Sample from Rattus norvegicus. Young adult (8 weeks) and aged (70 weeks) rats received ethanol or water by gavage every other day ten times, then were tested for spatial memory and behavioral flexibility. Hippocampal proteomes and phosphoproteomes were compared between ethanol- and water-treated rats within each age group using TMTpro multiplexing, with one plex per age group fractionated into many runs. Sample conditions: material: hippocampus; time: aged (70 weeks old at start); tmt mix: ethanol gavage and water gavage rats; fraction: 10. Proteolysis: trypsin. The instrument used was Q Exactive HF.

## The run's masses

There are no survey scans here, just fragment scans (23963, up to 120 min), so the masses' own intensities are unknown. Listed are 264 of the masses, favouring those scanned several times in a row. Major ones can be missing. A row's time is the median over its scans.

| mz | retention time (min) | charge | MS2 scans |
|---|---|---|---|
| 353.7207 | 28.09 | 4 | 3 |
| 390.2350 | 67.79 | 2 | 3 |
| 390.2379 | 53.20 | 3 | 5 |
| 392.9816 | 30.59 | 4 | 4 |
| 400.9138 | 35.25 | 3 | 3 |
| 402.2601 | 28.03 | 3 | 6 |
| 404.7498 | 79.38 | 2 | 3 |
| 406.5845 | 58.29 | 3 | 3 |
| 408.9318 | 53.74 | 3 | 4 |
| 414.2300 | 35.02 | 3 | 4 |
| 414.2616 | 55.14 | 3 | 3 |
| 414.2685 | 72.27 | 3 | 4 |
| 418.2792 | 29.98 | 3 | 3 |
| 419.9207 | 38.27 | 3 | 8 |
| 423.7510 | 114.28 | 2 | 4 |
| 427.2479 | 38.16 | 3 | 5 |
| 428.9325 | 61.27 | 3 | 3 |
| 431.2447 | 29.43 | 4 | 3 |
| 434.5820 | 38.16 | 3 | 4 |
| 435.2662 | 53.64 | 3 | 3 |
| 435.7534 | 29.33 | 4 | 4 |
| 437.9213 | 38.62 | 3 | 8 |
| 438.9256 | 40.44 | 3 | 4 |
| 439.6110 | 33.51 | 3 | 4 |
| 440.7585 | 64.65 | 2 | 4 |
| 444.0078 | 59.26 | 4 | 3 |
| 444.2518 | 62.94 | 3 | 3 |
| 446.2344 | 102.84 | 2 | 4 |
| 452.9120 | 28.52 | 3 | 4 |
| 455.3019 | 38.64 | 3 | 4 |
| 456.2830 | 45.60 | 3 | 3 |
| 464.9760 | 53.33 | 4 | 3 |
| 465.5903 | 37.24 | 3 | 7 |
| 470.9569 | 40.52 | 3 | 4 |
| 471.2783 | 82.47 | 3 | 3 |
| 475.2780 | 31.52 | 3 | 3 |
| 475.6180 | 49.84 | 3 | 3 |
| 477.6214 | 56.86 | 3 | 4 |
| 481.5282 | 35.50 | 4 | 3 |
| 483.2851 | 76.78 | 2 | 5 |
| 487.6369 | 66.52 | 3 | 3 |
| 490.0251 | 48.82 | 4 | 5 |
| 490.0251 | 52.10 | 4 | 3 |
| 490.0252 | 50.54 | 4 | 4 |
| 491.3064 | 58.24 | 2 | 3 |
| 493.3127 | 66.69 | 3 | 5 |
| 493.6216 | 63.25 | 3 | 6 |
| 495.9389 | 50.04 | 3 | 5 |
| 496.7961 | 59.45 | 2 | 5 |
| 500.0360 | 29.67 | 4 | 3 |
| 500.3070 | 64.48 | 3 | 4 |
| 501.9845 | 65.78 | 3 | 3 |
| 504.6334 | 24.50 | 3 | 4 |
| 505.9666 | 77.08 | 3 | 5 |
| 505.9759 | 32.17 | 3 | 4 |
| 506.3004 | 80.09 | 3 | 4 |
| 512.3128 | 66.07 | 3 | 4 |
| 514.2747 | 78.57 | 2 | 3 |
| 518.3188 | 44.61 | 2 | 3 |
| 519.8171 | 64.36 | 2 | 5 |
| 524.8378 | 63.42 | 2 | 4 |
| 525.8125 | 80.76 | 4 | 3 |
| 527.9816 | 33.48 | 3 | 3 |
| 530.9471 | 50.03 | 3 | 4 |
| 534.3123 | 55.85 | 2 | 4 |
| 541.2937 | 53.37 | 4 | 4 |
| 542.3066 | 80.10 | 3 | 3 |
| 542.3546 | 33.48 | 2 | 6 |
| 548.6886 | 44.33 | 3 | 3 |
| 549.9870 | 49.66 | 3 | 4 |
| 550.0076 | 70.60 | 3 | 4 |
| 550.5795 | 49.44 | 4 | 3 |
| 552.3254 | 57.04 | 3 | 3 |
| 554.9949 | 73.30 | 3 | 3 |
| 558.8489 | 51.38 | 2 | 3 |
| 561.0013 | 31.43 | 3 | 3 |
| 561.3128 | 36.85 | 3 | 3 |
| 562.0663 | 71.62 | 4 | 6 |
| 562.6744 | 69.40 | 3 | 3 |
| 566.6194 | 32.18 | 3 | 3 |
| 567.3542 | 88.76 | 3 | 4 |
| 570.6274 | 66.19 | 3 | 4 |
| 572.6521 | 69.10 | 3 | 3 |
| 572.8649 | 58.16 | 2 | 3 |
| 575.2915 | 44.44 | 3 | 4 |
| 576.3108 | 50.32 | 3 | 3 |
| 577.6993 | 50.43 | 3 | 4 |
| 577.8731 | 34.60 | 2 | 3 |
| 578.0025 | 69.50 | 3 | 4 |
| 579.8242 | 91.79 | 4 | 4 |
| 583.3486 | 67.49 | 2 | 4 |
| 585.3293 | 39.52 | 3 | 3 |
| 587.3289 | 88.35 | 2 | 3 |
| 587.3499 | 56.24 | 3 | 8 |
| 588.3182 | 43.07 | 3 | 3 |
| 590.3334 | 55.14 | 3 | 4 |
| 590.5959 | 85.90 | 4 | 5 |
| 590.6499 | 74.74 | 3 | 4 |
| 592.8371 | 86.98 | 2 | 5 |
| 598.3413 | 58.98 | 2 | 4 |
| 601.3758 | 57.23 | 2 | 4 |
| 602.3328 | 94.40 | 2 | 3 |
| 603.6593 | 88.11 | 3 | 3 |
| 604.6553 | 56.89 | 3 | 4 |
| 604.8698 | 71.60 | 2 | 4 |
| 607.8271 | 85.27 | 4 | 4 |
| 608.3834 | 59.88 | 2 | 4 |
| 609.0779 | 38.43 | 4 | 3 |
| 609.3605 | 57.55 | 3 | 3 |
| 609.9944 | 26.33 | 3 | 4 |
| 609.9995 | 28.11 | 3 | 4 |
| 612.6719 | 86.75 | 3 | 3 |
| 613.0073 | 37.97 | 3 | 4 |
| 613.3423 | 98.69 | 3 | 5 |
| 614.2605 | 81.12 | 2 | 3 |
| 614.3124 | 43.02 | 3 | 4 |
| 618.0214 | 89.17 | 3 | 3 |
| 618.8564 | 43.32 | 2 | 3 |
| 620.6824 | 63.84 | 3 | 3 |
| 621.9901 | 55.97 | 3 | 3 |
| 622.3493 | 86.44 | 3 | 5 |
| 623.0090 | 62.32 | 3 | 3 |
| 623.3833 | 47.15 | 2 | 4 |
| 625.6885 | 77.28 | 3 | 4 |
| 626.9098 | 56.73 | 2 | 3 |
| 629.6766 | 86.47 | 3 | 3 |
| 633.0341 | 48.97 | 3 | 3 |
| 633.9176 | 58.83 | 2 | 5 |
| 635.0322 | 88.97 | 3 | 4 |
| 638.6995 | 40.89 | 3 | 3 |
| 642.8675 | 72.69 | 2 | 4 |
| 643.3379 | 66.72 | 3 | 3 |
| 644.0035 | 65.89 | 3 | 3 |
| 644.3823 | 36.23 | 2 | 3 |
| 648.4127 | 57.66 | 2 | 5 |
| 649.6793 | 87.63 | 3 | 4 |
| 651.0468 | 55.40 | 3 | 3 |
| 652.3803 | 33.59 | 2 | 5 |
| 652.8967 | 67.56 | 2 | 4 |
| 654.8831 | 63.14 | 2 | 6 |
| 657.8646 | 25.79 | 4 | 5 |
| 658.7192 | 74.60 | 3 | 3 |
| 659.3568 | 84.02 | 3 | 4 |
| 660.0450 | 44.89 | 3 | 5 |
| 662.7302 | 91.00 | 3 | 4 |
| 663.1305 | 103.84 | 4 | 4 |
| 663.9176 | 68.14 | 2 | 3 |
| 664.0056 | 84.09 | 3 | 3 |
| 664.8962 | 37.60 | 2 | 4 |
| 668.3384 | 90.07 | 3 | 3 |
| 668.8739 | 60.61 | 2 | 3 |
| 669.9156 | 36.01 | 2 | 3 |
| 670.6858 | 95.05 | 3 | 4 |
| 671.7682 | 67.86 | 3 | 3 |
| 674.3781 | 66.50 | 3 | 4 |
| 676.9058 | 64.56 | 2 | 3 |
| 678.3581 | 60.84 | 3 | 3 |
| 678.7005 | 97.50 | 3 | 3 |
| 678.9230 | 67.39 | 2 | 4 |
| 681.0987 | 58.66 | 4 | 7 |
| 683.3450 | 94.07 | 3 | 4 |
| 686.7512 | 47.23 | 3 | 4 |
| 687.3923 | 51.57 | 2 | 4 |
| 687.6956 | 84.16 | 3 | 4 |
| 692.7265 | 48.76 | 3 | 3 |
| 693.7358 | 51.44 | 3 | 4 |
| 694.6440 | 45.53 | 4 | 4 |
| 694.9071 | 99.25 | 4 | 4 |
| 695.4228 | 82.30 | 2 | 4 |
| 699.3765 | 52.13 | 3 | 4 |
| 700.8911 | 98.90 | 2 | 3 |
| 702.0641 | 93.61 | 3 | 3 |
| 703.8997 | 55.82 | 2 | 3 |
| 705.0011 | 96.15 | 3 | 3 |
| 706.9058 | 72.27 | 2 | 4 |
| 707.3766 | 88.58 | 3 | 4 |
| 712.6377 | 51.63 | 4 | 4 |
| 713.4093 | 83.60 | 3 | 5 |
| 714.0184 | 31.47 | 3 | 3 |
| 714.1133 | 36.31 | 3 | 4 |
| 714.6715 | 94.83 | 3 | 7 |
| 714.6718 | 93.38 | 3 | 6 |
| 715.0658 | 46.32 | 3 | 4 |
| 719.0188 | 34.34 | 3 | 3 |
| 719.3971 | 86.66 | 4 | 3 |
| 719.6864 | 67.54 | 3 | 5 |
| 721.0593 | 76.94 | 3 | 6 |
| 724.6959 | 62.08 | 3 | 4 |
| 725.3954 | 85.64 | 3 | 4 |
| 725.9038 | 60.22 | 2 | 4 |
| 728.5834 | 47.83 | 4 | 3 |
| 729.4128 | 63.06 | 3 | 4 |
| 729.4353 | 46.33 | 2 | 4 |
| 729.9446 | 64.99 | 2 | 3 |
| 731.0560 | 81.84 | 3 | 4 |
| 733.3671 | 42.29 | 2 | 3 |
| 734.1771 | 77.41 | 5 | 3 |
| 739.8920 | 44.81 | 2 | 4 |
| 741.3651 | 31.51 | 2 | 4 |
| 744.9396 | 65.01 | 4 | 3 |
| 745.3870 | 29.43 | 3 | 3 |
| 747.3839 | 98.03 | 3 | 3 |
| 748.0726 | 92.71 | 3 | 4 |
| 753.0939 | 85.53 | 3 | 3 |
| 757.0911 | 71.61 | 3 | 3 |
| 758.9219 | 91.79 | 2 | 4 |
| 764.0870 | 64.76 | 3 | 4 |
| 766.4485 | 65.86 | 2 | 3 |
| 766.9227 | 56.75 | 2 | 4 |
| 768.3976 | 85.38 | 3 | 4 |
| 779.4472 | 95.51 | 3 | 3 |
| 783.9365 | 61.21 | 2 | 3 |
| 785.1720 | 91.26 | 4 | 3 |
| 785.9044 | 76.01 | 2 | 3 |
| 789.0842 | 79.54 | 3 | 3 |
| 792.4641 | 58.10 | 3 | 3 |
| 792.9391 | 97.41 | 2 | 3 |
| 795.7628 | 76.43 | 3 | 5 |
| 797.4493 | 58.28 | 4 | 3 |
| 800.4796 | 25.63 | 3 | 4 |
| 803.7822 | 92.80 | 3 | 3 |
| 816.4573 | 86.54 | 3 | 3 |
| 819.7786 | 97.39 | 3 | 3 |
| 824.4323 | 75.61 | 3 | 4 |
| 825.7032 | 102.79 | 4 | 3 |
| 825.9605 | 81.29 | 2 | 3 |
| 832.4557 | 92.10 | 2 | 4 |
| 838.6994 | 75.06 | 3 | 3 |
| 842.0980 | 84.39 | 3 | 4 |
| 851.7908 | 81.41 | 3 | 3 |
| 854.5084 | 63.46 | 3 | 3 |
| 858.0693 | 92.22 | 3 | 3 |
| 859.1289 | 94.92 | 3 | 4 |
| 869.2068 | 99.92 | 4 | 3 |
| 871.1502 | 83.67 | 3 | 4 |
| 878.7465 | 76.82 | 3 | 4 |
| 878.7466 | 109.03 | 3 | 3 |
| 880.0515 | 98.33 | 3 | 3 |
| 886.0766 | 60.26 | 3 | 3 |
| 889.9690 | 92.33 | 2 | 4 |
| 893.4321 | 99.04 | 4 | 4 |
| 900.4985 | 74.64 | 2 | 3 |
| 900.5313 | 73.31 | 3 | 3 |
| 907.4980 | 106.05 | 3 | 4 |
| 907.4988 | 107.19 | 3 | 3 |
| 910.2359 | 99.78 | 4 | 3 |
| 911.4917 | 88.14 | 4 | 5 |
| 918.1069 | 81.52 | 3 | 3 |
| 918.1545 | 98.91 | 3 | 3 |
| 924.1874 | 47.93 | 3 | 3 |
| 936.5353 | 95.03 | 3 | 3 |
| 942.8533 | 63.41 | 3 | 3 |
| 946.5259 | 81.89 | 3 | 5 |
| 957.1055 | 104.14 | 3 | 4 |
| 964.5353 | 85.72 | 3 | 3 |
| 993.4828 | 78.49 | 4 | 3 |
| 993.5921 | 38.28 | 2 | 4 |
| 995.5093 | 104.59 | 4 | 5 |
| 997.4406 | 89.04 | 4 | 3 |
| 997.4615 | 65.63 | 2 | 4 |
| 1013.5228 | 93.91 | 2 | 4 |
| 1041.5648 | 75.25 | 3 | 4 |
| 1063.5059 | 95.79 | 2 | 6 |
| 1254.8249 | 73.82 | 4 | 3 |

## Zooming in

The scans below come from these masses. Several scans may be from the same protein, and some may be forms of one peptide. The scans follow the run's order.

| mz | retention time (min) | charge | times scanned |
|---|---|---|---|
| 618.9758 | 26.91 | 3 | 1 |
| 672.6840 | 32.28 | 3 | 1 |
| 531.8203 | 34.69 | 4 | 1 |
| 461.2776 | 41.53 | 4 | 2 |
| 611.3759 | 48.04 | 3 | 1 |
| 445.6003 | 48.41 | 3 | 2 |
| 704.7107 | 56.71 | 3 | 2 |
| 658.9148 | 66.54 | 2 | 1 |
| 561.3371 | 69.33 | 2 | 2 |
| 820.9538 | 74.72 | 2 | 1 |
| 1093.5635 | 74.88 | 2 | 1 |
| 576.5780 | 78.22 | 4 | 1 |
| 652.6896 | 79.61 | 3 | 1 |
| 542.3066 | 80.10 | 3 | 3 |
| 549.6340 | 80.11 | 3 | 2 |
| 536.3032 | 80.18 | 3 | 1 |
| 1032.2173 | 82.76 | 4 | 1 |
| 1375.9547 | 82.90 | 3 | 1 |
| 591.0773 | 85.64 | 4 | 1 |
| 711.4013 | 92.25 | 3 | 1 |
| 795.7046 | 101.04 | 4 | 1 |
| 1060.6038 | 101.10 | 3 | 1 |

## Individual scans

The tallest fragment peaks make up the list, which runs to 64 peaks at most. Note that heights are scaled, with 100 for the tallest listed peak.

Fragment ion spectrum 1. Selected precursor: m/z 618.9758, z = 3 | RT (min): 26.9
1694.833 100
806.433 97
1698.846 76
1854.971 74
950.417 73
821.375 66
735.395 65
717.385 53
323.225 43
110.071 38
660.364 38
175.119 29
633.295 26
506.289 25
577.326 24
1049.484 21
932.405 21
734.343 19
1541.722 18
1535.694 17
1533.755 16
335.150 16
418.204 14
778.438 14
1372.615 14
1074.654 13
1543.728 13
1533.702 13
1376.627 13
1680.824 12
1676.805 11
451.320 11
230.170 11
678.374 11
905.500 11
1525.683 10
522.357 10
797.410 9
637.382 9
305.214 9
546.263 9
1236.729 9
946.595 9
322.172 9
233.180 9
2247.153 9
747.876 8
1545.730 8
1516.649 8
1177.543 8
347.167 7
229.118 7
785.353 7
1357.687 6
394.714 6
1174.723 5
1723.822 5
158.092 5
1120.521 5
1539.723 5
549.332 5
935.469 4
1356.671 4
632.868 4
Assignments: 175.119 = y(1) +R; 347.167 = y(3) +GD; 418.204 = y(4) +A; 546.263 = y(5) +Q; 633.295 = y(6) +S; 734.343 = y(7) +T; 821.375 = y(8) +S; 950.417 = y(9) +E; 1049.484 = y(10) +V; 1120.521 = y(11) +A; 1177.543 = y(12) +G; 506.289 = b(2) +[TMTpro]-SN; 577.326 = b(3) +A; 678.374 = b(4) +T; 735.395 = b(5) +G; 806.433 = b(6) +A; 905.500 = b(7) +V; 158.092 = y(1)-NH3; 932.405 = y(9)-H2O; 660.364 = b(4)-H2O; 717.385 = b(5)-H2O; 549.332 = a(3); 778.438 = a(6); 229.118 = internal VE; 305.214 = intact tag
Top hit: [TMTpro]-SNATGAVESTSQAGDR (99%)
From: Protein kinase C and casein kinase substrate in neurons protein 1 (Pacsin1, Q9Z0W5)

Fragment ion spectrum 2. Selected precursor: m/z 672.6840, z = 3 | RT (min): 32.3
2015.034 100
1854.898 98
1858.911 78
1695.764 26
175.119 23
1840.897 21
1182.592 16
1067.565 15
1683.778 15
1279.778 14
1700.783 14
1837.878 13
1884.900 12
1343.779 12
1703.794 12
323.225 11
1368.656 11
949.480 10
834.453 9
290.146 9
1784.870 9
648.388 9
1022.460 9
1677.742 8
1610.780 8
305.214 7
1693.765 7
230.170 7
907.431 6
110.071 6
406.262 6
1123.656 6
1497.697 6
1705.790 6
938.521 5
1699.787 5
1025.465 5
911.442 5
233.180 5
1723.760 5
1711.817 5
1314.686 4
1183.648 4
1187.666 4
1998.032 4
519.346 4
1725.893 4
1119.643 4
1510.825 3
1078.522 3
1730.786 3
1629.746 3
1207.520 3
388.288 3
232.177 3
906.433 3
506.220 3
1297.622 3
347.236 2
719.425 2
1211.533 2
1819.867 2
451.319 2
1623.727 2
Assignments: 175.119 = y(1) +R; 290.146 = y(2) +D; 506.220 = y(4) +SE; 938.521 = y(5) +K[TMTpro]; 1067.565 = y(6) +E; 1182.592 = y(7) +D; 1297.622 = y(8) +D; 1368.656 = y(9) +A; 1497.697 = y(10) +E; 1610.780 = y(11) +L; 406.262 = b(1) +[TMTpro]-T; 519.346 = b(2) +L; 648.388 = b(3) +E; 719.425 = b(4) +A; 834.453 = b(5) +D; 949.480 = b(6) +D; 1078.522 = b(7) +E; 1510.825 = b(8) +K[TMTpro]; 305.214 = intact tag
Top hit: [TMTpro]-TLEADDEK[TMTpro]SEDR (99%)
From: WD repeat-containing protein 3 (Wdr3, A6K3F8)

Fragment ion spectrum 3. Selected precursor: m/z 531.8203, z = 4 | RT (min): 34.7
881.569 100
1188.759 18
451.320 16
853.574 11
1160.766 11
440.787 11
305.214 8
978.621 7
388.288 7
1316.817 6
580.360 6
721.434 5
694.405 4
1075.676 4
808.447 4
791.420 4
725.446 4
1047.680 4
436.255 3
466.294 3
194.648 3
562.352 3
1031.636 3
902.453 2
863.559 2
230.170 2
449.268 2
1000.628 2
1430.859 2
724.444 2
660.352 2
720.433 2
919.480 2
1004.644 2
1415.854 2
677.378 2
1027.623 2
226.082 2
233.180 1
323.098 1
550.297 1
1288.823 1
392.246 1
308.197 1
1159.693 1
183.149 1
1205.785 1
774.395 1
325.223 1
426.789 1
Assignments: 451.320 = y(1) +K[TMTpro]; 580.360 = y(2) +E; 694.405 = y(3) +N; 808.447 = y(4) +N; 392.246 = b(1) +[TMTpro]-S; 449.268 = b(2) +G; 881.569 = b(3) +K[TMTpro]; 978.621 = b(4) +P; 1075.676 = b(5) +P; 1188.759 = b(6) +L; 1316.817 = b(7) +Q; 1430.859 = b(8) +N; 562.352 = y(2)-H2O; 677.378 = y(3)-NH3; 791.420 = y(4)-NH3; 919.480 = y(5)-NH3; 863.559 = b(3)-H2O; 853.574 = a(3); 1047.680 = a(5); 1160.766 = a(6); 1288.823 = a(7); 308.197 = internal PPL; 436.255 = internal PPLQ; 550.297 = internal PPLQN; 305.214 = intact tag
Top hit: [TMTpro]-SGK[TMTpro]PPLQNNEK[TMTpro] (99%)
From: ATP-binding cassette sub-family D member 3 (Abcd3, P16970)

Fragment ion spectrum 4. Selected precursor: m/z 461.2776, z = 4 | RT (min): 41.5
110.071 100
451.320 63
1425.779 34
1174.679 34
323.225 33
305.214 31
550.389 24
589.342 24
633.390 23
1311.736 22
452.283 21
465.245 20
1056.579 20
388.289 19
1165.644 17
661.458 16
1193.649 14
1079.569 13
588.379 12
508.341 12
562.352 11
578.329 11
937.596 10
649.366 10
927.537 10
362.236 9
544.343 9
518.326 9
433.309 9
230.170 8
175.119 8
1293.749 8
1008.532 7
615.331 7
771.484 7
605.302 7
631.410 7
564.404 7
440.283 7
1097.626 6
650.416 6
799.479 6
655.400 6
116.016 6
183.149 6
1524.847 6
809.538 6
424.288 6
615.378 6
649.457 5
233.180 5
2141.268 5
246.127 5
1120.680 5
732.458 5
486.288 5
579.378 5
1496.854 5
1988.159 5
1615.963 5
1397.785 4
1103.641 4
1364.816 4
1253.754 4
Assignments: 451.320 = y(1) +K[TMTpro]; 550.389 = y(2) +V; 649.457 = y(3) +V; 1253.754 = y(8); 452.283 = b(1) +[TMTpro]-F; 589.342 = b(2) +H; 799.479 = b(4) +PL; 927.537 = b(5) +Q; 1056.579 = b(6) +E; 1193.649 = b(7) +H; 433.309 = y(1)-H2O; 424.288 = a(1); 771.484 = a(4); 1165.644 = a(7); 465.245 = internal EHVV; 605.302 = internal PLQEH; 110.071 = immonium H; 305.214 = intact tag
Top hit: [TMTpro]-FHPLQEHVVK[TMTpro] (99%)
From: SPT6 homolog, histone chaperone and transcription elongation factor (Supt6h, F1LR36)

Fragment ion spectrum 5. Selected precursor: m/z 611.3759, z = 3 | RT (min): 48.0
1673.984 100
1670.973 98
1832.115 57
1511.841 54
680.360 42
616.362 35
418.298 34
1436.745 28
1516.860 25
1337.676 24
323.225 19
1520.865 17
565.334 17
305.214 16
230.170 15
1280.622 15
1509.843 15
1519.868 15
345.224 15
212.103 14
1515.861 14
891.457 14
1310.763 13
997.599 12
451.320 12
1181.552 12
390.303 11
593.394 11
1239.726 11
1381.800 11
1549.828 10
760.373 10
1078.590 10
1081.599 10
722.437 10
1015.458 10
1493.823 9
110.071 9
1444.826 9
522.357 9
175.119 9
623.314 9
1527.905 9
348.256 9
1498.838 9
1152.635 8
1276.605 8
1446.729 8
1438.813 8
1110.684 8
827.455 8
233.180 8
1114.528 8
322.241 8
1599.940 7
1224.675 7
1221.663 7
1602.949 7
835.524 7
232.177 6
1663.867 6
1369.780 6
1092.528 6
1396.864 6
Assignments: 451.320 = y(1) +K[TMTpro]; 522.357 = y(2) +A; 593.394 = y(3) +A; 722.437 = y(4) +E; 835.524 = y(5) +L; 1396.864 = y(7) +K[TMTpro]E; 997.599 = b(3) +[TMTpro]-MK[TMTpro]E; 1110.684 = b(4) +L; 1239.726 = b(5) +E; 1310.763 = b(6) +A; 1381.800 = b(7) +A; 1832.115 = p; 305.214 = intact tag
Top hit: [TMTpro]-MK[TMTpro]ELEAAK[TMTpro] (90%)
From: Protein kinase C and casein kinase substrate in neurons protein 1 (Pacsin1, Q9Z0W5)

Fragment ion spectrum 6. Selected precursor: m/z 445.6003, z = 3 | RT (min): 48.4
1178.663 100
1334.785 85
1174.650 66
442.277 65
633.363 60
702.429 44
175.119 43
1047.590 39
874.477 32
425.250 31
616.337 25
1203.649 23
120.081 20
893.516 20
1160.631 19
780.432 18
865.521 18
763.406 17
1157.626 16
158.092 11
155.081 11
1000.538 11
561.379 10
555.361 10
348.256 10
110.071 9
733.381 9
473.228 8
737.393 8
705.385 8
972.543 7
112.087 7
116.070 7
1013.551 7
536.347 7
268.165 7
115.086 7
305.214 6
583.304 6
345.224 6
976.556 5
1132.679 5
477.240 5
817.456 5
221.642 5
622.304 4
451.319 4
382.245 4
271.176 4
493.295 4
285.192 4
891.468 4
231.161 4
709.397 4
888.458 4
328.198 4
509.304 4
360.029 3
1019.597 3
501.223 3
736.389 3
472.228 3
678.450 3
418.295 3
Assignments: 175.119 = y(1) +R; 345.224 = y(3) +GL; 442.277 = y(4) +P; 221.642 = y(4)++; 555.361 = y(5) +I; 702.429 = y(6) +F; 817.456 = y(7) +D; 874.477 = y(8) +G; 231.161 = b(1)++ +[TMTpro]-R; 633.363 = b(3) +GD; 780.432 = b(4) +F; 893.516 = b(5) +I; 1047.590 = b(7) +PG; 158.092 = y(1)-NH3; 271.176 = y(2)-NH3; 328.198 = y(3)-NH3; 425.250 = y(4)-NH3; 616.337 = b(3)-NH3; 763.406 = b(4)-NH3; 865.521 = a(5); 1019.597 = a(7); 1334.785 = p; 155.081 = internal PG; 268.165 = internal IPG; 112.087 = immonium R-NH3; 120.081 = immonium F; 305.214 = intact tag
Top hit: [TMTpro]-RGDFIPGLR (99%)
From: Pyruvate dehydrogenase E1 component subunit alpha, somatic form, mitochondrial (Pdha1, P26284)

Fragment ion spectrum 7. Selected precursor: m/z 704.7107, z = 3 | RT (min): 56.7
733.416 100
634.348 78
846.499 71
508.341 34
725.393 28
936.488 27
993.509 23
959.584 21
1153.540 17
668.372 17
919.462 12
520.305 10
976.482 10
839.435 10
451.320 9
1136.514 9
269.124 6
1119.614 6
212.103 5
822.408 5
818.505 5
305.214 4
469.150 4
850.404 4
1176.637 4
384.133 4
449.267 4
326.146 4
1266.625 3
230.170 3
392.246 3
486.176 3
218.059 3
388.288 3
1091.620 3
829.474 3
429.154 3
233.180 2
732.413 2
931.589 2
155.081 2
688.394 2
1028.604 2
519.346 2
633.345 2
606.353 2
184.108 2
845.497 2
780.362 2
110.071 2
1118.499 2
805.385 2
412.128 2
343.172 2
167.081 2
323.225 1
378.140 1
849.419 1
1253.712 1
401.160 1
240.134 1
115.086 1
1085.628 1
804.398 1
Assignments: 451.320 = y(1) +K[TMTpro]; 508.341 = y(2) +G; 668.372 = y(3) +C[Carbamidomethyl]; 725.393 = y(4) +G; 839.435 = y(5) +N; 936.488 = y(6) +P; 993.509 = y(7) +G; 1153.540 = y(8) +C[Carbamidomethyl]; 1266.625 = y(9) +I; 392.246 = b(1) +[TMTpro]-S; 449.267 = b(2) +G; 520.305 = b(3) +A; 634.348 = b(4) +N; 733.416 = b(5) +V; 846.499 = b(6) +L; 959.584 = b(7) +I; 1119.614 = b(8) +C[Carbamidomethyl]; 1176.637 = b(9) +G; 822.408 = y(5)-NH3; 919.462 = y(6)-NH3; 976.482 = y(7)-NH3; 1136.514 = y(8)-NH3; 829.474 = b(6)-NH3; 606.353 = a(4); 818.505 = a(6); 931.589 = a(7); 1091.620 = a(8); 155.081 = internal GP; 184.108 = internal PN-CO; 212.103 = internal PN; 218.059 = internal C[Carbamidomethyl]G; 269.124 = internal GPN; 326.146 = internal GPNG; 429.154 = internal C[Carbamidomethyl]GPN; 486.176 = internal PNGC[Carbamidomethyl]G; 305.214 = intact tag
Top hit: [TMTpro]-SGANVLIC[Carbamidomethyl]GPNGC[Carbamidomethyl]GK[TMTpro] (99%)
From: ATP-binding cassette sub-family D member 3 (Abcd3, P16970)

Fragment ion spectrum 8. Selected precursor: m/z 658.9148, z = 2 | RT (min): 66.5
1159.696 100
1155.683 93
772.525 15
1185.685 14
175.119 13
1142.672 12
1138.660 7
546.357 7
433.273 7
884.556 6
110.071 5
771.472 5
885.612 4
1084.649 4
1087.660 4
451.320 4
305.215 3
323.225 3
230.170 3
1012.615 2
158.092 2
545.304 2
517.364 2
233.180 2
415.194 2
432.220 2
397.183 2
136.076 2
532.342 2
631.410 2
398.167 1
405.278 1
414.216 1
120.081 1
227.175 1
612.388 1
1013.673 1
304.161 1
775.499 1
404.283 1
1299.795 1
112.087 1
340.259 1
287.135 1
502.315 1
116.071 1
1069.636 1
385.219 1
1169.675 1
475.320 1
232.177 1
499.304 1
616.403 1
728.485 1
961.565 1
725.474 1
Assignments: 175.119 = y(1) +R; 304.161 = y(2) +E; 432.220 = y(3) +Q; 545.304 = y(4) +I; 771.472 = y(6) +LL; 884.556 = y(7) +L; 433.273 = b(1) +[TMTpro]-Q; 546.357 = b(2) +L; 772.525 = b(4) +LL; 885.612 = b(5) +I; 1013.673 = b(6) +Q; 158.092 = y(1)-NH3; 287.135 = y(2)-NH3; 415.194 = y(3)-NH3; 405.278 = a(1); 112.087 = immonium R-NH3; 305.215 = intact tag
Top hit: [TMTpro]-QLLLIQER (99%)
From: Nuclear receptor-binding factor 2 (Nrbf2l1, A0A8I6GHP4)

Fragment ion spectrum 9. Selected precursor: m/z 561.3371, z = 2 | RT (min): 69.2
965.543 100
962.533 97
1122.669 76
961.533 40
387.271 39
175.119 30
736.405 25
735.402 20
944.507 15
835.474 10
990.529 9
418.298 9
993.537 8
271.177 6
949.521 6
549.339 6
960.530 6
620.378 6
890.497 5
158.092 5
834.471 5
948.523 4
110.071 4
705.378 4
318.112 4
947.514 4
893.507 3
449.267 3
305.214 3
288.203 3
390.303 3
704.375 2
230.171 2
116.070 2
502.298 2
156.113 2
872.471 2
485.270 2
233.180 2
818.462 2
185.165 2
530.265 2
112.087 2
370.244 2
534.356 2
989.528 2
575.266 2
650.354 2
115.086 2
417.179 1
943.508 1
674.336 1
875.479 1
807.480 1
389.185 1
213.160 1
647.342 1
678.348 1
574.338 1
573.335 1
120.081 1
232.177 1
Assignments: 175.119 = y(1) +R; 288.203 = y(2) +L; 387.271 = y(3) +V; 502.298 = y(4) +D; 573.335 = y(5) +A; 704.375 = y(6) +M; 418.298 = b(1) +[TMTpro]-L; 549.339 = b(2) +M; 620.378 = b(3) +A; 735.402 = b(4) +D; 834.471 = b(5) +V; 158.092 = y(1)-NH3; 271.177 = y(2)-NH3; 370.244 = y(3)-NH3; 485.270 = y(4)-NH3; 390.303 = a(1); 318.112 = internal MAD; 417.179 = internal MADV; 112.087 = immonium R-NH3; 305.214 = intact tag
Top hit: [TMTpro]-LMADVLR (99%)
From: Inositol-trisphosphate 3-kinase A (Itpka, P17105) (or a close relative)

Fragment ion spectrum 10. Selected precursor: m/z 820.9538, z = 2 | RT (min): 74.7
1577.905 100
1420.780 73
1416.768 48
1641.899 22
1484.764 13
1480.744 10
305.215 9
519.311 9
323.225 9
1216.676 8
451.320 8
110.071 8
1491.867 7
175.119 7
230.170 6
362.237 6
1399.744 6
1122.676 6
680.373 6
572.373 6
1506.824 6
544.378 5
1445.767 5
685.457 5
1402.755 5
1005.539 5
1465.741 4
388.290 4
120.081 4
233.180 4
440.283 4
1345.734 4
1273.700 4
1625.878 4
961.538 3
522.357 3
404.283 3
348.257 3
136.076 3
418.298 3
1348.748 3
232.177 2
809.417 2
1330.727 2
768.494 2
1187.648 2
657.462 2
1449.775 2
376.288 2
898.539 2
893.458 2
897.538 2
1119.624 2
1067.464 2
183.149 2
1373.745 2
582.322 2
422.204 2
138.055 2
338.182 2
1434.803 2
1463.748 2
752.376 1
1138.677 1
Assignments: 175.119 = y(1) +R; 338.182 = y(2) +Y; 680.373 = y(5) +LQT; 809.417 = y(6) +E; 362.237 = b(1) +[TMTpro]-G; 572.373 = b(3) +PI; 685.457 = b(4) +L; 961.538 = b(6) +M[Oxidation]E; 422.204 = y(3)-NH3; 1005.539 = y(8)-CH4SO; 768.494 = b(5)-CH4SO; 897.538 = b(6)-CH4SO; 1138.677 = b(8)-CH4SO; 1449.775 = b(10)-NH3; 544.378 = a(3); 657.462 = a(4); 136.076 = immonium Y; 305.215 = intact tag; 898.539 = b(6)-CH4SO iso1
Top hit: [TMTpro]-GPILM[Oxidation]ELQTYR (90%)
From: Pyruvate dehydrogenase E1 component subunit alpha, somatic form, mitochondrial (Pdha1, P26284)

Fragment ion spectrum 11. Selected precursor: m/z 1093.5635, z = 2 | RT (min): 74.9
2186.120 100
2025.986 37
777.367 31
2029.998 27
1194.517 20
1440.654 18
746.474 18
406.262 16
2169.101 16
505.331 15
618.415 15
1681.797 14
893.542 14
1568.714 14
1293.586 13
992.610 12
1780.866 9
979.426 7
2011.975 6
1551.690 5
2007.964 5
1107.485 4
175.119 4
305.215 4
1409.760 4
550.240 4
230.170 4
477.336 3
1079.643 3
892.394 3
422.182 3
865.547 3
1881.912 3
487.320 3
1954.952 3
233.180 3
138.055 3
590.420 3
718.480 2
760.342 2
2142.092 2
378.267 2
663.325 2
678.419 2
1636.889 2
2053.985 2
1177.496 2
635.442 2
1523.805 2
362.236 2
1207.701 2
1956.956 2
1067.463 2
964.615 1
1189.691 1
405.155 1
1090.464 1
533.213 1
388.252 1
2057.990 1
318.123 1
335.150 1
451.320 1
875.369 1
Assignments: 175.119 = y(1) +R; 335.150 = y(2) +C[Carbamidomethyl]; 422.182 = y(3) +S; 550.240 = y(4) +Q; 663.325 = y(5) +I; 777.367 = y(6) +N; 892.394 = y(7) +D; 979.426 = y(8) +S; 1107.485 = y(9) +Q; 1194.517 = y(10) +S; 1293.586 = y(11) +V; 1440.654 = y(12) +F; 1568.714 = y(13) +Q; 1681.797 = y(14) +L; 1780.866 = y(15) +V; 406.262 = b(1) +[TMTpro]-T; 505.331 = b(2) +V; 618.415 = b(3) +L; 746.474 = b(4) +Q; 893.542 = b(5) +F; 992.610 = b(6) +V; 1079.643 = b(7) +S; 1207.701 = b(8) +Q; 1409.760 = b(10) +SD; 1523.805 = b(11) +N; 1636.889 = b(12) +I; 318.123 = y(2)-NH3; 405.155 = y(3)-NH3; 533.213 = y(4)-NH3; 760.342 = y(6)-NH3; 875.369 = y(7)-NH3; 1090.464 = y(9)-NH3; 1177.496 = y(10)-NH3; 1551.690 = y(13)-NH3; 487.320 = b(2)-H2O; 1189.691 = b(8)-H2O; 378.267 = a(1); 477.336 = a(2); 590.420 = a(3); 718.480 = a(4); 865.547 = a(5); 964.615 = a(6); 2186.120 = p; 305.215 = intact tag
Top hit: [TMTpro]-TVLQFVSQSDNIQSC[Carbamidomethyl]R (99%)
From: RIKEN cDNA D430041D05 gene like (G2, A0A8I6GJS5)

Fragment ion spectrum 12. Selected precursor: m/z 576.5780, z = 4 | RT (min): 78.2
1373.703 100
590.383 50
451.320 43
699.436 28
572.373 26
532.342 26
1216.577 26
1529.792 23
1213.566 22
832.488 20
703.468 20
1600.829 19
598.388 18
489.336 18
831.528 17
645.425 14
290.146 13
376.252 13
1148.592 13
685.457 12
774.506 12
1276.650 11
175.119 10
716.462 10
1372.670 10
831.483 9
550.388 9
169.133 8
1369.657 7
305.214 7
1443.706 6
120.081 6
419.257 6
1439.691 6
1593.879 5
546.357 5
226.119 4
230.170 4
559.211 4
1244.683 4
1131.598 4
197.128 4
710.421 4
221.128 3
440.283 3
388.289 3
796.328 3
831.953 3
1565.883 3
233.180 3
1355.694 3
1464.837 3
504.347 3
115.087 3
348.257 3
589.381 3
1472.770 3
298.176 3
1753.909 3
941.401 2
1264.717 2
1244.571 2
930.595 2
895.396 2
Assignments: none
Top hit: no confident match

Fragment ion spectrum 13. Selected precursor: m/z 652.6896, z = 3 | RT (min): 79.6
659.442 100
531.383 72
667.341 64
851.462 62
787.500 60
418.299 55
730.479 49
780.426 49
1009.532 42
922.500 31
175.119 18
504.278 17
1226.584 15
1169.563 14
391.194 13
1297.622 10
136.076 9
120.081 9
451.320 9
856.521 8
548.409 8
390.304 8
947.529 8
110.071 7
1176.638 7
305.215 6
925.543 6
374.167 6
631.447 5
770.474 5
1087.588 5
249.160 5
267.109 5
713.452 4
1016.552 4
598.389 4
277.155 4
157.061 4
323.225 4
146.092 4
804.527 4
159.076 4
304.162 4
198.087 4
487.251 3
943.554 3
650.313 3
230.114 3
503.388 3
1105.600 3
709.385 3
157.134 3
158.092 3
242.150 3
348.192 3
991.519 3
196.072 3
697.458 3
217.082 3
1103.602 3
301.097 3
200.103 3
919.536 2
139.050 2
Assignments: 175.119 = y(1) +R; 304.162 = y(2) +E; 391.194 = y(3) +S; 504.278 = y(4) +L; 667.341 = y(5) +Y; 780.426 = y(6) +I; 851.462 = y(7) +A; 922.500 = y(8) +A; 1009.532 = y(9) +S; 1169.563 = y(10) +C[Carbamidomethyl]; 1226.584 = y(11) +G; 1297.622 = y(12) +A; 418.299 = b(1) +[TMTpro]-L; 531.383 = b(2) +I; 659.442 = b(3) +Q; 730.479 = b(4) +A; 787.500 = b(5) +G; 947.529 = b(6) +C[Carbamidomethyl]; 1105.600 = b(8) +SA; 1176.638 = b(9) +A; 158.092 = y(1)-NH3; 374.167 = y(3)-NH3; 487.251 = y(4)-NH3; 650.313 = y(5)-NH3; 991.519 = y(9)-H2O; 713.452 = b(4)-NH3; 770.474 = b(5)-NH3; 1016.552 = b(7)-H2O; 1087.588 = b(8)-H2O; 390.304 = a(1); 503.388 = a(2); 631.447 = a(3); 919.536 = a(6); 159.076 = internal SA; 200.103 = internal QA; 217.082 = internal SE; 230.114 = internal SAA; 242.150 = internal IQ; 249.160 = internal IY-CO; 277.155 = internal IY; 348.192 = internal AIY; 136.076 = immonium Y; 305.215 = intact tag
Top hit: [TMTpro]-LIQAGC[Carbamidomethyl]SAAIYLSER (99%)
From: NADPH-dependent 3-demethoxyubiquinone 3-hydroxylase, mitochondrial (Coq7, Q63619)

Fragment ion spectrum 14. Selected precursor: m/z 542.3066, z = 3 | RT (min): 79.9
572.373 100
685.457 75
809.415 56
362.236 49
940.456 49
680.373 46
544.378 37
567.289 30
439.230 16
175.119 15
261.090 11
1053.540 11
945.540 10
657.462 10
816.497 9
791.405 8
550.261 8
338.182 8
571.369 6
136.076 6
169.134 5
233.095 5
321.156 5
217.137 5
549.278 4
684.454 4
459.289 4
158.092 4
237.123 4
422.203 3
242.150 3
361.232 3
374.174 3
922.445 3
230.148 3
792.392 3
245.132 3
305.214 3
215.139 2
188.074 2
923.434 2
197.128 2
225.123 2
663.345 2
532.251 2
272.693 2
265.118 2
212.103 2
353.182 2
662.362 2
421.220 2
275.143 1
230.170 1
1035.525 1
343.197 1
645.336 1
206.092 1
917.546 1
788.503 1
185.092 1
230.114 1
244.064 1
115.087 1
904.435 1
Relative to scan 10, this peptide measures about 16.00 Da lighter. Shared peaks include that scan's b(1), b(3), b(4), y(1), y(2), y(5) and y(6). Shifted by that mass: that scan's b(6) to 945.540.
Assignments: 175.119 = y(1) +R; 338.182 = y(2) +Y; 439.230 = y(3) +T; 567.289 = y(4) +Q; 680.373 = y(5) +L; 809.415 = y(6) +E; 940.456 = y(7) +M; 1053.540 = y(8) +L; 362.236 = b(1) +[TMTpro]-G; 459.289 = b(2) +P; 572.373 = b(3) +I; 685.457 = b(4) +L; 816.497 = b(5) +M; 945.540 = b(6) +E; 158.092 = y(1)-NH3; 321.156 = y(2)-NH3; 421.220 = y(3)-H2O; 422.203 = y(3)-NH3; 549.278 = y(4)-H2O; 550.261 = y(4)-NH3; 275.143 = y(4)-H2O++; 662.362 = y(5)-H2O; 663.345 = y(5)-NH3; 791.405 = y(6)-H2O; 792.392 = y(6)-NH3; 922.445 = y(7)-H2O; 923.434 = y(7)-NH3; 1035.525 = y(8)-H2O; 544.378 = a(3); 657.462 = a(4); 788.503 = a(5); 917.546 = a(6); 212.103 = internal QT-H2O; 217.137 = internal LM-CO; 230.114 = internal QT; 233.095 = internal ME-CO; 237.123 = internal TY-CO; 242.150 = internal LQ; 245.132 = internal LM; 261.090 = internal ME; 265.118 = internal TY; 343.197 = internal LQT; 374.174 = internal LME; 136.076 = immonium Y; 305.214 = intact tag
Top hit: [TMTpro]-GPILMELQTYR (99%)
From: Pyruvate dehydrogenase E1 component subunit alpha, somatic form, mitochondrial (Pdha1, P26284)

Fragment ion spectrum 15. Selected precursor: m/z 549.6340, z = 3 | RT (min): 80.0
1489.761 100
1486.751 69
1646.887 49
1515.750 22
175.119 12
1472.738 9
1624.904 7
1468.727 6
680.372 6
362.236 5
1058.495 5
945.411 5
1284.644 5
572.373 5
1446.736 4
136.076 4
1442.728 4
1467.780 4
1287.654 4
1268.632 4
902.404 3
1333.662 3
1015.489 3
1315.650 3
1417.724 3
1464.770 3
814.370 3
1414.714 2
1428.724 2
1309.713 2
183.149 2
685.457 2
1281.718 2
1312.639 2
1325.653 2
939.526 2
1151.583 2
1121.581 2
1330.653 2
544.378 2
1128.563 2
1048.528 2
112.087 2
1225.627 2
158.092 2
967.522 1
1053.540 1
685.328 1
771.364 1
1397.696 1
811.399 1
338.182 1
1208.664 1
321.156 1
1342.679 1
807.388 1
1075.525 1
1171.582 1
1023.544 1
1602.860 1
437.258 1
Compared with scan 14, the neutral mass is about 21.98 Da heavier. Recurring here: that scan's b(1), b(3), b(4), y(1), y(2) and y(5). Shifted by that mass: that scan's b(6) to 967.522, y(8) to 1075.525.
Assignments: 175.119 = y(1) +R; 338.182 = y(2) +Y; 680.372 = y(5) +LQT; 1075.525 = y(8) +LME[Cation:Na]; 362.236 = b(1) +[TMTpro]-G; 572.373 = b(3) +PI; 685.457 = b(4) +L; 967.522 = b(6) +ME[Cation:Na]; 1208.664 = b(8) +LQ; 1309.713 = b(9) +T; 158.092 = y(1)-NH3; 321.156 = y(2)-NH3; 814.370 = y(6)-NH3; 945.411 = y(7)-NH3; 1058.495 = y(8)-NH3; 1171.582 = y(9)-NH3; 1268.632 = y(10)-NH3; 544.378 = a(3); 939.526 = a(6); 1281.718 = a(9); 1646.887 = p; 112.087 = immonium R-NH3; 136.076 = immonium Y
Top hit: [TMTpro]-GPILMELQTYR with a sodium ion in place of a proton (+21.982 Da); the site is not settled (90%)
From: Pyruvate dehydrogenase E1 component subunit alpha, somatic form, mitochondrial (Pdha1, P26284)

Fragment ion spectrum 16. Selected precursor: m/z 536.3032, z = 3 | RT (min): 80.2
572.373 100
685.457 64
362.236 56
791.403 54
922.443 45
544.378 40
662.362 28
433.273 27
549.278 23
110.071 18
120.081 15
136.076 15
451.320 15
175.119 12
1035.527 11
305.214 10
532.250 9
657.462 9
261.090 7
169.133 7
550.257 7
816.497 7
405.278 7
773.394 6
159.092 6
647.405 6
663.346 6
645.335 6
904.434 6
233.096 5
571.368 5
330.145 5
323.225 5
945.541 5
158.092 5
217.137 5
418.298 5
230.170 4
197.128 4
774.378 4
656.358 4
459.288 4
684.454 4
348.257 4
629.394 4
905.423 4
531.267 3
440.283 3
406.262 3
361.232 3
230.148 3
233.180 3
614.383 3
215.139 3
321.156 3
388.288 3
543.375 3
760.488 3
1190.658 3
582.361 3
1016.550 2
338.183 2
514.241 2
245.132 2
Against scan 14, this peptide measures about 18.01 Da lighter. The peaks in common include scan 14's b(1), b(2), b(3), b(4), b(5), b(6), y(1) and y(2). Shifted by that mass: that scan's y(4) to 549.278, y(5) to 662.362, y(6) to 791.403, y(7) to 922.443, y(8) to 1035.527.
Assignments: 175.119 = y(1) +R; 338.183 = y(2) +Y; 549.278 = y(4) +QT[Dehydrated]; 662.362 = y(5) +L; 791.403 = y(6) +E; 922.443 = y(7) +M; 1035.527 = y(8) +L; 362.236 = b(1) +[TMTpro]-G; 459.288 = b(2) +P; 572.373 = b(3) +I; 685.457 = b(4) +L; 816.497 = b(5) +M; 945.541 = b(6) +E; 158.092 = y(1)-NH3; 321.156 = y(2)-NH3; 531.267 = y(4)-H2O; 532.250 = y(4)-NH3; 645.335 = y(5)-NH3; 773.394 = y(6)-H2O; 774.378 = y(6)-NH3; 904.434 = y(7)-H2O; 905.423 = y(7)-NH3; 544.378 = a(3); 657.462 = a(4); 217.137 = internal LM-CO; 233.096 = internal ME-CO; 245.132 = internal LM; 261.090 = internal ME; 136.076 = immonium Y; 305.214 = intact tag
Top hit: [TMTpro]-GPILMELQT[Dehydrated]YR (90%)
From: Pyruvate dehydrogenase E1 component subunit alpha, somatic form, mitochondrial (Pdha1, P26284)

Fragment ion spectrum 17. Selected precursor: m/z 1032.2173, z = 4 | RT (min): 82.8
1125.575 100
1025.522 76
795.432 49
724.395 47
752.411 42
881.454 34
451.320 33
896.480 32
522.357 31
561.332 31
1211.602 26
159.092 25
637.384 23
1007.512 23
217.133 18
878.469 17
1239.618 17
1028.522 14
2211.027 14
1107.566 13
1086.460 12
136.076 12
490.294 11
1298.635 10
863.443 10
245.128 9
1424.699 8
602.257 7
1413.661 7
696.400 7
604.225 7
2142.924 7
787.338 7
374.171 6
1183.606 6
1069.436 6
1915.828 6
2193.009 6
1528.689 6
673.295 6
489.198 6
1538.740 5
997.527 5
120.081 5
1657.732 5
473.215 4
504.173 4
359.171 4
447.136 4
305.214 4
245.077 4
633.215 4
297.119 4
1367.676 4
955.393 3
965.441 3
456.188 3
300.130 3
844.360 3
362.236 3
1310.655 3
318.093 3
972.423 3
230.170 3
Assignments: 451.320 = y(1) +K[TMTpro]; 522.357 = y(2) +A; 637.384 = y(3) +D; 752.411 = y(4) +D; 881.454 = y(5) +E; 1028.522 = y(6) +F; 1125.575 = y(7) +P; 1239.618 = y(8) +N; 1310.655 = y(9) +A; 1367.676 = y(10) +G; 1424.699 = y(11) +G; 1538.740 = y(12) +N; 2211.027 = y(19); 362.236 = b(1) +[TMTpro]-G; 490.294 = b(2) +Q; 561.332 = b(3) +A; 724.395 = b(4) +Y; 795.432 = b(5) +A; 896.480 = b(6) +T; 1025.522 = b(7) +E; 1211.602 = b(8) +W; 1298.635 = b(9) +S; 1413.661 = b(10) +D; 1528.689 = b(11) +D; 1657.732 = b(12) +E; 1915.828 = b(15) +SGN; 863.443 = y(5)-H2O; 1107.566 = y(7)-H2O; 2193.009 = y(19)-H2O; 878.469 = b(6)-H2O; 1007.512 = b(7)-H2O; 2142.924 = b(17)-NH3; 696.400 = a(4); 997.527 = a(7); 1183.606 = a(8); 217.133 = internal PF-CO; 245.077 = internal DE; 245.128 = internal PF; 300.130 = internal ANGG; 318.093 = internal SDD; 359.171 = internal NPF; 374.171 = internal PFE; 447.136 = internal SDDE; 473.215 = internal PFGGN; 489.198 = internal PFED; 504.173 = internal WSDD; 602.257 = internal PFGGNE; 604.225 = internal PFEDD; 120.081 = immonium F; 136.076 = immonium Y; 159.092 = immonium W; 305.214 = intact tag
Top hit: [TMTpro]-GQAYATEWSDDESGNPFGGNEANGGANPFEDDAK[TMTpro] (99%)
From: Protein kinase C and casein kinase substrate in neurons protein 1 (Pacsin1, Q9Z0W5)

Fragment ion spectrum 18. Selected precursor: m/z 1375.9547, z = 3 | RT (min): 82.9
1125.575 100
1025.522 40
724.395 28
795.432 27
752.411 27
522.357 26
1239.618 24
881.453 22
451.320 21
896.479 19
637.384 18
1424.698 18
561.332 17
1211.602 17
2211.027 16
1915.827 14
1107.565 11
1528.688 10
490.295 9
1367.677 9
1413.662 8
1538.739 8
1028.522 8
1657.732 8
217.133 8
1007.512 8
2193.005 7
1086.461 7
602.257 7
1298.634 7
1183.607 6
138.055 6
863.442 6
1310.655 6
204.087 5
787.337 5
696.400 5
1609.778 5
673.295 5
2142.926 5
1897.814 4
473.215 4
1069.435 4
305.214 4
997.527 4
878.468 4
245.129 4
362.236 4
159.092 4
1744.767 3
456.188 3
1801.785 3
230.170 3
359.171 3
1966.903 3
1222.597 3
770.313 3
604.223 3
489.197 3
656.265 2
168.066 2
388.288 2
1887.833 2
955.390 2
The same neutral mass as scan 17, at another charge and at about the same time. The peaks in common include scan 17's y(6), y(7), y(8), y(9), y(10), y(11), y(12) and y(19).
Assignments: 451.320 = y(1) +K[TMTpro]; 522.357 = y(2) +A; 637.384 = y(3) +D; 752.411 = y(4) +D; 881.453 = y(5) +E; 1028.522 = y(6) +F; 1125.575 = y(7) +P; 1239.618 = y(8) +N; 1310.655 = y(9) +A; 1367.677 = y(10) +G; 1424.698 = y(11) +G; 1538.739 = y(12) +N; 1609.778 = y(13) +A; 1966.903 = y(17); 2211.027 = y(19) +PF; 362.236 = b(1) +[TMTpro]-G; 490.295 = b(2) +Q; 561.332 = b(3) +A; 724.395 = b(4) +Y; 795.432 = b(5) +A; 896.479 = b(6) +T; 1025.522 = b(7) +E; 1211.602 = b(8) +W; 1298.634 = b(9) +S; 1413.662 = b(10) +D; 1528.688 = b(11) +D; 1657.732 = b(12) +E; 1744.767 = b(13) +S; 1801.785 = b(14) +G; 1915.827 = b(15) +N; 863.442 = y(5)-H2O; 1107.565 = y(7)-H2O; 1222.597 = y(8)-NH3; 2193.005 = y(19)-H2O; 878.468 = b(6)-H2O; 1007.512 = b(7)-H2O; 1897.814 = b(15)-H2O; 2142.926 = b(17)-NH3; 696.400 = a(4); 997.527 = a(7); 1183.607 = a(8); 1887.833 = a(15); 217.133 = internal PF-CO; 245.129 = internal PF; 359.171 = internal NPF; 473.215 = internal PFGGN; 489.197 = internal PFED; 602.257 = internal PFGGNE; 604.223 = internal PFEDD; 159.092 = immonium W; 305.214 = intact tag
Top hit: [TMTpro]-GQAYATEWSDDESGNPFGGNEANGGANPFEDDAK[TMTpro] (99%)
From: Protein kinase C and casein kinase substrate in neurons protein 1 (Pacsin1, Q9Z0W5)

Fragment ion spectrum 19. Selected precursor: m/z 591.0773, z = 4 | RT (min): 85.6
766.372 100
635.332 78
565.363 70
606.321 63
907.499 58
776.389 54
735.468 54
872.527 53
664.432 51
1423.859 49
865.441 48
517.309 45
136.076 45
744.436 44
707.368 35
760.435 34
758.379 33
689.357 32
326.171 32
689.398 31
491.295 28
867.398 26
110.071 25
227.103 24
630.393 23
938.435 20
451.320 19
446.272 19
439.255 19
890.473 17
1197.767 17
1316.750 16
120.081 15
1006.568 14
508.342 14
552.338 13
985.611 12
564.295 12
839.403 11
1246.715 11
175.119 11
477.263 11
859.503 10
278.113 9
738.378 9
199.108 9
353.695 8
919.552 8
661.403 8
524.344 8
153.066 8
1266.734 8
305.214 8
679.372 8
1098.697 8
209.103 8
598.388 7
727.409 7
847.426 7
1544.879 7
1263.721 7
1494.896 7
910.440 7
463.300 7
Assignments: 451.320 = y(1) +K[TMTpro]; 508.342 = y(2) +G; 565.363 = y(3) +G; 664.432 = y(4) +V; 735.468 = y(5) +A; 872.527 = y(6) +H; 985.611 = y(7) +L; 1098.697 = y(8) +I; 1197.767 = y(9) +V; 1423.859 = y(11) +PE; 1494.896 = y(12) +A; 491.295 = b(1) +[TMTpro]-W; 606.321 = b(2) +D; 707.368 = b(3) +T; 867.398 = b(4) +C[Carbamidomethyl]; 938.435 = b(5) +A; 689.357 = b(3)-H2O; 463.300 = a(1); 679.372 = a(3); 839.403 = a(4); 910.440 = a(5); 326.171 = internal PEV; 439.255 = internal PEVI; 552.338 = internal PEVIL; 689.398 = internal PEVILH; 110.071 = immonium H; 305.214 = intact tag
Top hit: [TMTpro]-WDTC[Carbamidomethyl]APEVILHAVGGK[TMTpro] (99%)
From: 3'(2'),5'-bisphosphate nucleotidase 1 (Bpnt1, Q9Z1N4)

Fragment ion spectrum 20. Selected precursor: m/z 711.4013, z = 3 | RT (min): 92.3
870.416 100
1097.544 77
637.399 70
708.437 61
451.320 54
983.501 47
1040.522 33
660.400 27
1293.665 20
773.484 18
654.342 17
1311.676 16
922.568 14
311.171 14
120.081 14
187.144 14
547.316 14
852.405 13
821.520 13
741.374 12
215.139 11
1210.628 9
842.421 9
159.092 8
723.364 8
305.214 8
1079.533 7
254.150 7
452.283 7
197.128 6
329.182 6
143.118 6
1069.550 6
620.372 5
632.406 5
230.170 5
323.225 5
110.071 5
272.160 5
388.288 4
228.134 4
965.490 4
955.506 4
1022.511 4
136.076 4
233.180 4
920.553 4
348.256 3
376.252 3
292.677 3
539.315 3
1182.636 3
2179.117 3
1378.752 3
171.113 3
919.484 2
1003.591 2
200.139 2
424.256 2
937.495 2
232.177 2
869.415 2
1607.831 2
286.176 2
Assignments: 451.320 = y(1) +K[TMTpro]; 637.399 = y(2) +W; 708.437 = y(3) +A; 821.520 = y(4) +I; 922.568 = y(5) +T; 452.283 = b(1) +[TMTpro]-F; 539.315 = b(2) +S; 654.342 = b(3) +D; 741.374 = b(4) +S; 870.416 = b(5) +E; 983.501 = b(6) +I; 1040.522 = b(7) +G; 1097.544 = b(8) +G; 1210.628 = b(9) +I; 1311.676 = b(10) +T; 620.372 = y(2)-NH3; 723.364 = b(4)-H2O; 852.405 = b(5)-H2O; 965.490 = b(6)-H2O; 1022.511 = b(7)-H2O; 1079.533 = b(8)-H2O; 1293.665 = b(10)-H2O; 842.421 = a(5); 955.506 = a(6); 1069.550 = a(8); 1182.636 = a(9); 143.118 = internal IG-CO; 171.113 = internal IG; 187.144 = internal IT-CO; 197.128 = internal IT-H2O; 215.139 = internal IT; 228.134 = internal IGG; 254.150 = internal GIT-H2O; 272.160 = internal GIT; 286.176 = internal TIA; 329.182 = internal GGIT; 120.081 = immonium F; 159.092 = immonium W; 305.214 = intact tag
Top hit: [TMTpro]-FSDSEIGGITIAWK[TMTpro] (99%)
From: Signal transducer and activator of transcription 5A (Stat5a, Q62771) (or a close relative)

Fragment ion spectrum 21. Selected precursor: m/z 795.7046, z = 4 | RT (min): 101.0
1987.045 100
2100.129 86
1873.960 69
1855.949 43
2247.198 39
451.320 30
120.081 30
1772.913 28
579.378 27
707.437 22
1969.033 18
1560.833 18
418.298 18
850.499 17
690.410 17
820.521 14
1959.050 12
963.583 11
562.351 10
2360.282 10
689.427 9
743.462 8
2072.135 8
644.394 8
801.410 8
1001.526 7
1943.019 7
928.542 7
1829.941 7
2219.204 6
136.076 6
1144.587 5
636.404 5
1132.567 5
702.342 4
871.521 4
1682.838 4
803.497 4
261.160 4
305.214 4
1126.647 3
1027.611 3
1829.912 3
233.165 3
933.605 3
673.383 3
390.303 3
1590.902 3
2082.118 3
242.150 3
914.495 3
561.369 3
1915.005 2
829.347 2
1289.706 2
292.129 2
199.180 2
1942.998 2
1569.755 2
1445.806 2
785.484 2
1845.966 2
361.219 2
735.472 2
Assignments: 451.320 = y(1) +K[TMTpro]; 579.378 = y(2) +Q; 707.437 = y(3) +Q; 820.521 = y(4) +L; 933.605 = y(5) +L; 418.298 = b(1) +[TMTpro]-L; 644.394 = b(3) +PE; 743.462 = b(4) +V; 871.521 = b(5) +Q; 928.542 = b(6) +G; 1027.611 = b(7) +V; 1289.706 = b(9) +FD; 1445.806 = b(10) +R; 1560.833 = b(11) +D; 1772.913 = b(13) +PD; 1873.960 = b(14) +T; 1987.045 = b(15) +L; 2100.129 = b(16) +L; 2247.198 = b(17) +F; 2360.282 = b(18) +L; 561.369 = y(2)-H2O; 562.351 = y(2)-NH3; 689.427 = y(3)-H2O; 690.410 = y(3)-NH3; 803.497 = y(4)-NH3; 1855.949 = b(14)-H2O; 1969.033 = b(15)-H2O; 2082.118 = b(16)-H2O; 390.303 = a(1); 1845.966 = a(14); 1959.050 = a(15); 2072.135 = a(16); 2219.204 = a(17); 233.165 = internal LF-CO; 242.150 = internal LQ; 261.160 = internal LF; 120.081 = immonium F; 305.214 = intact tag
Top hit: [TMTpro]-LPEVQGVFDRDPDTLLFLLQQK[TMTpro] (99%)
From: Nuclear receptor-binding factor 2 (Nrbf2l1, A0A8I6GHP4)

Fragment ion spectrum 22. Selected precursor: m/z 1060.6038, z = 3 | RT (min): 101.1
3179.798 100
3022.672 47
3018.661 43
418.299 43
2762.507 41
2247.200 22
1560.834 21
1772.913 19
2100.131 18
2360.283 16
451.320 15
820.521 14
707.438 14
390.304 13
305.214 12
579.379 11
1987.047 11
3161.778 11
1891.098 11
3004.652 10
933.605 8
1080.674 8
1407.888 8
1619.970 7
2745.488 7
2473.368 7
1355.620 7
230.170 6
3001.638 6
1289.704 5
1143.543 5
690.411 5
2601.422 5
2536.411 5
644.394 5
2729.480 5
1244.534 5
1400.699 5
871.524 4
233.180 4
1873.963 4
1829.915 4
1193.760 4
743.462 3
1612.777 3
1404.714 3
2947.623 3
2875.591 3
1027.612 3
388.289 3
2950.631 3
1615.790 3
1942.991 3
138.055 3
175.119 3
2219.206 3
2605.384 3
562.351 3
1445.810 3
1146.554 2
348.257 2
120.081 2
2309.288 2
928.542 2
Same neutral mass as scan 21, in a different charge state and at about the same time. The peaks in common include scan 21's b(16), b(17), b(18), y(1), y(2), y(3), y(4) and y(5).
Assignments: 451.320 = y(1) +K[TMTpro]; 579.379 = y(2) +Q; 707.438 = y(3) +Q; 820.521 = y(4) +L; 933.605 = y(5) +L; 1080.674 = y(6) +F; 1193.760 = y(7) +L; 1407.888 = y(9) +TL; 1619.970 = y(11) +PD; 1891.098 = y(13) +RD; 2309.288 = y(17); 2536.411 = y(19) +VQ; 2762.507 = y(21) +PE; 418.299 = b(1) +[TMTpro]-L; 644.394 = b(3) +PE; 743.462 = b(4) +V; 871.524 = b(5) +Q; 928.542 = b(6) +G; 1027.612 = b(7) +V; 1289.704 = b(9) +FD; 1445.810 = b(10) +R; 1560.834 = b(11) +D; 1772.913 = b(13) +PD; 1873.963 = b(14) +T; 1987.047 = b(15) +L; 2100.131 = b(16) +L; 2247.200 = b(17) +F; 2360.283 = b(18) +L; 2473.368 = b(19) +L; 2601.422 = b(20) +Q; 2729.480 = b(21) +Q; 562.351 = y(2)-NH3; 690.411 = y(3)-NH3; 2745.488 = y(21)-NH3; 390.304 = a(1); 2219.206 = a(17); 3179.798 = p; 120.081 = immonium F; 305.214 = intact tag
Top hit: [TMTpro]-LPEVQGVFDRDPDTLLFLLQQK[TMTpro] (99%)
From: Nuclear receptor-binding factor 2 (Nrbf2l1, A0A8I6GHP4)

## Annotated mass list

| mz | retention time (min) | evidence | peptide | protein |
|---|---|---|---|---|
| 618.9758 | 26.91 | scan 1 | [TMTpro]-SNATGAVESTSQAGDR | Pacsin1 |
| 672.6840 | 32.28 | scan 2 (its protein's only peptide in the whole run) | [TMTpro]-TLEADDEK[TMTpro]SEDR | Wdr3 (rests on one peptide) |
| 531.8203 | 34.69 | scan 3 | [TMTpro]-SGK[TMTpro]PPLQNNEK[TMTpro] | Abcd3 |
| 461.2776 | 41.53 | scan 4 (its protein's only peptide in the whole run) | [TMTpro]-FHPLQEHVVK[TMTpro] | Supt6h (rests on one peptide) |
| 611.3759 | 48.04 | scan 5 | [TMTpro]-MK[TMTpro]ELEAAK[TMTpro] | Pacsin1 |
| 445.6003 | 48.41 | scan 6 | [TMTpro]-RGDFIPGLR | Pdha1 |
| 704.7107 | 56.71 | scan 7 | [TMTpro]-SGANVLIC[Carbamidomethyl]GPNGC[Carbamidomethyl]GK[TMTpro] | Abcd3 |
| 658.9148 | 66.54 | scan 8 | [TMTpro]-QLLLIQER | Nrbf2l1 |
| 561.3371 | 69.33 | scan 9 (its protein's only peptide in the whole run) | [TMTpro]-LMADVLR | Itpka (or a close relative) (rests on one peptide) |
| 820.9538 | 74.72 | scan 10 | [TMTpro]-GPILM[Oxidation]ELQTYR | Pdha1 |
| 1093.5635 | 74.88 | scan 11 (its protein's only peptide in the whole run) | [TMTpro]-TVLQFVSQSDNIQSC[Carbamidomethyl]R | RIKEN cDNA D430041D05 gene like (A0A8I6GJS5) (rests on one peptide) |
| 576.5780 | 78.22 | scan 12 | unassigned | - |
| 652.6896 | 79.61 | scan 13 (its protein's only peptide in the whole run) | [TMTpro]-LIQAGC[Carbamidomethyl]SAAIYLSER | Coq7 (rests on one peptide) |
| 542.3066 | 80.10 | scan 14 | [TMTpro]-GPILMELQTYR | Pdha1 |
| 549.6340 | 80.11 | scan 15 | [TMTpro]-GPILMELQTYR with a sodium ion in place of a proton (+21.982 Da) (unlocalised) | Pdha1 |
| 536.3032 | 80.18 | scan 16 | [TMTpro]-GPILMELQT[Dehydrated]YR | Pdha1 |
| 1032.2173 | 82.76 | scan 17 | [TMTpro]-GQAYATEWSDDESGNPFGGNEANGGANPFEDDAK[TMTpro] | Pacsin1 |
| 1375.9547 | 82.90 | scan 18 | [TMTpro]-GQAYATEWSDDESGNPFGGNEANGGANPFEDDAK[TMTpro] | Pacsin1 |
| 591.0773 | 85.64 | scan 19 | [TMTpro]-WDTC[Carbamidomethyl]APEVILHAVGGK[TMTpro] | Bpnt1 |
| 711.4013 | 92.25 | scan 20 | [TMTpro]-FSDSEIGGITIAWK[TMTpro] | Stat5a (or a close relative) |
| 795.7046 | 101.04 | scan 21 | [TMTpro]-LPEVQGVFDRDPDTLLFLLQQK[TMTpro] | Nrbf2l1 |
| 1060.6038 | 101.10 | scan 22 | [TMTpro]-LPEVQGVFDRDPDTLLFLLQQK[TMTpro] | Nrbf2l1 |

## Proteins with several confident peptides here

- Scans 1, 5, 17 and 18: 3 peptides of Protein kinase C and casein kinase substrate in neurons protein 1 (Pacsin1, Q9Z0W5). These scans cover residues 147-154, 326-341 and 350-383 of its 441 residues.
- Scans 3 and 7: 2 peptides of ATP-binding cassette sub-family D member 3 (Abcd3, P16970). These scans cover residues 40-50 and 465-479 of its 659 residues.
- Scans 6, 10, 14, 15 and 16: 2 peptides of Pyruvate dehydrogenase E1 component subunit alpha, somatic form, mitochondrial (Pdha1, P26284). These scans cover residues 245-253 and 278-288 of its 390 residues.
- Scans 8, 21 and 22: 2 peptides of Nuclear receptor-binding factor 2 (Nrbf2l1, A0A8I6GHP4). These scans cover residues 67-74 and 127-148 of its 287 residues.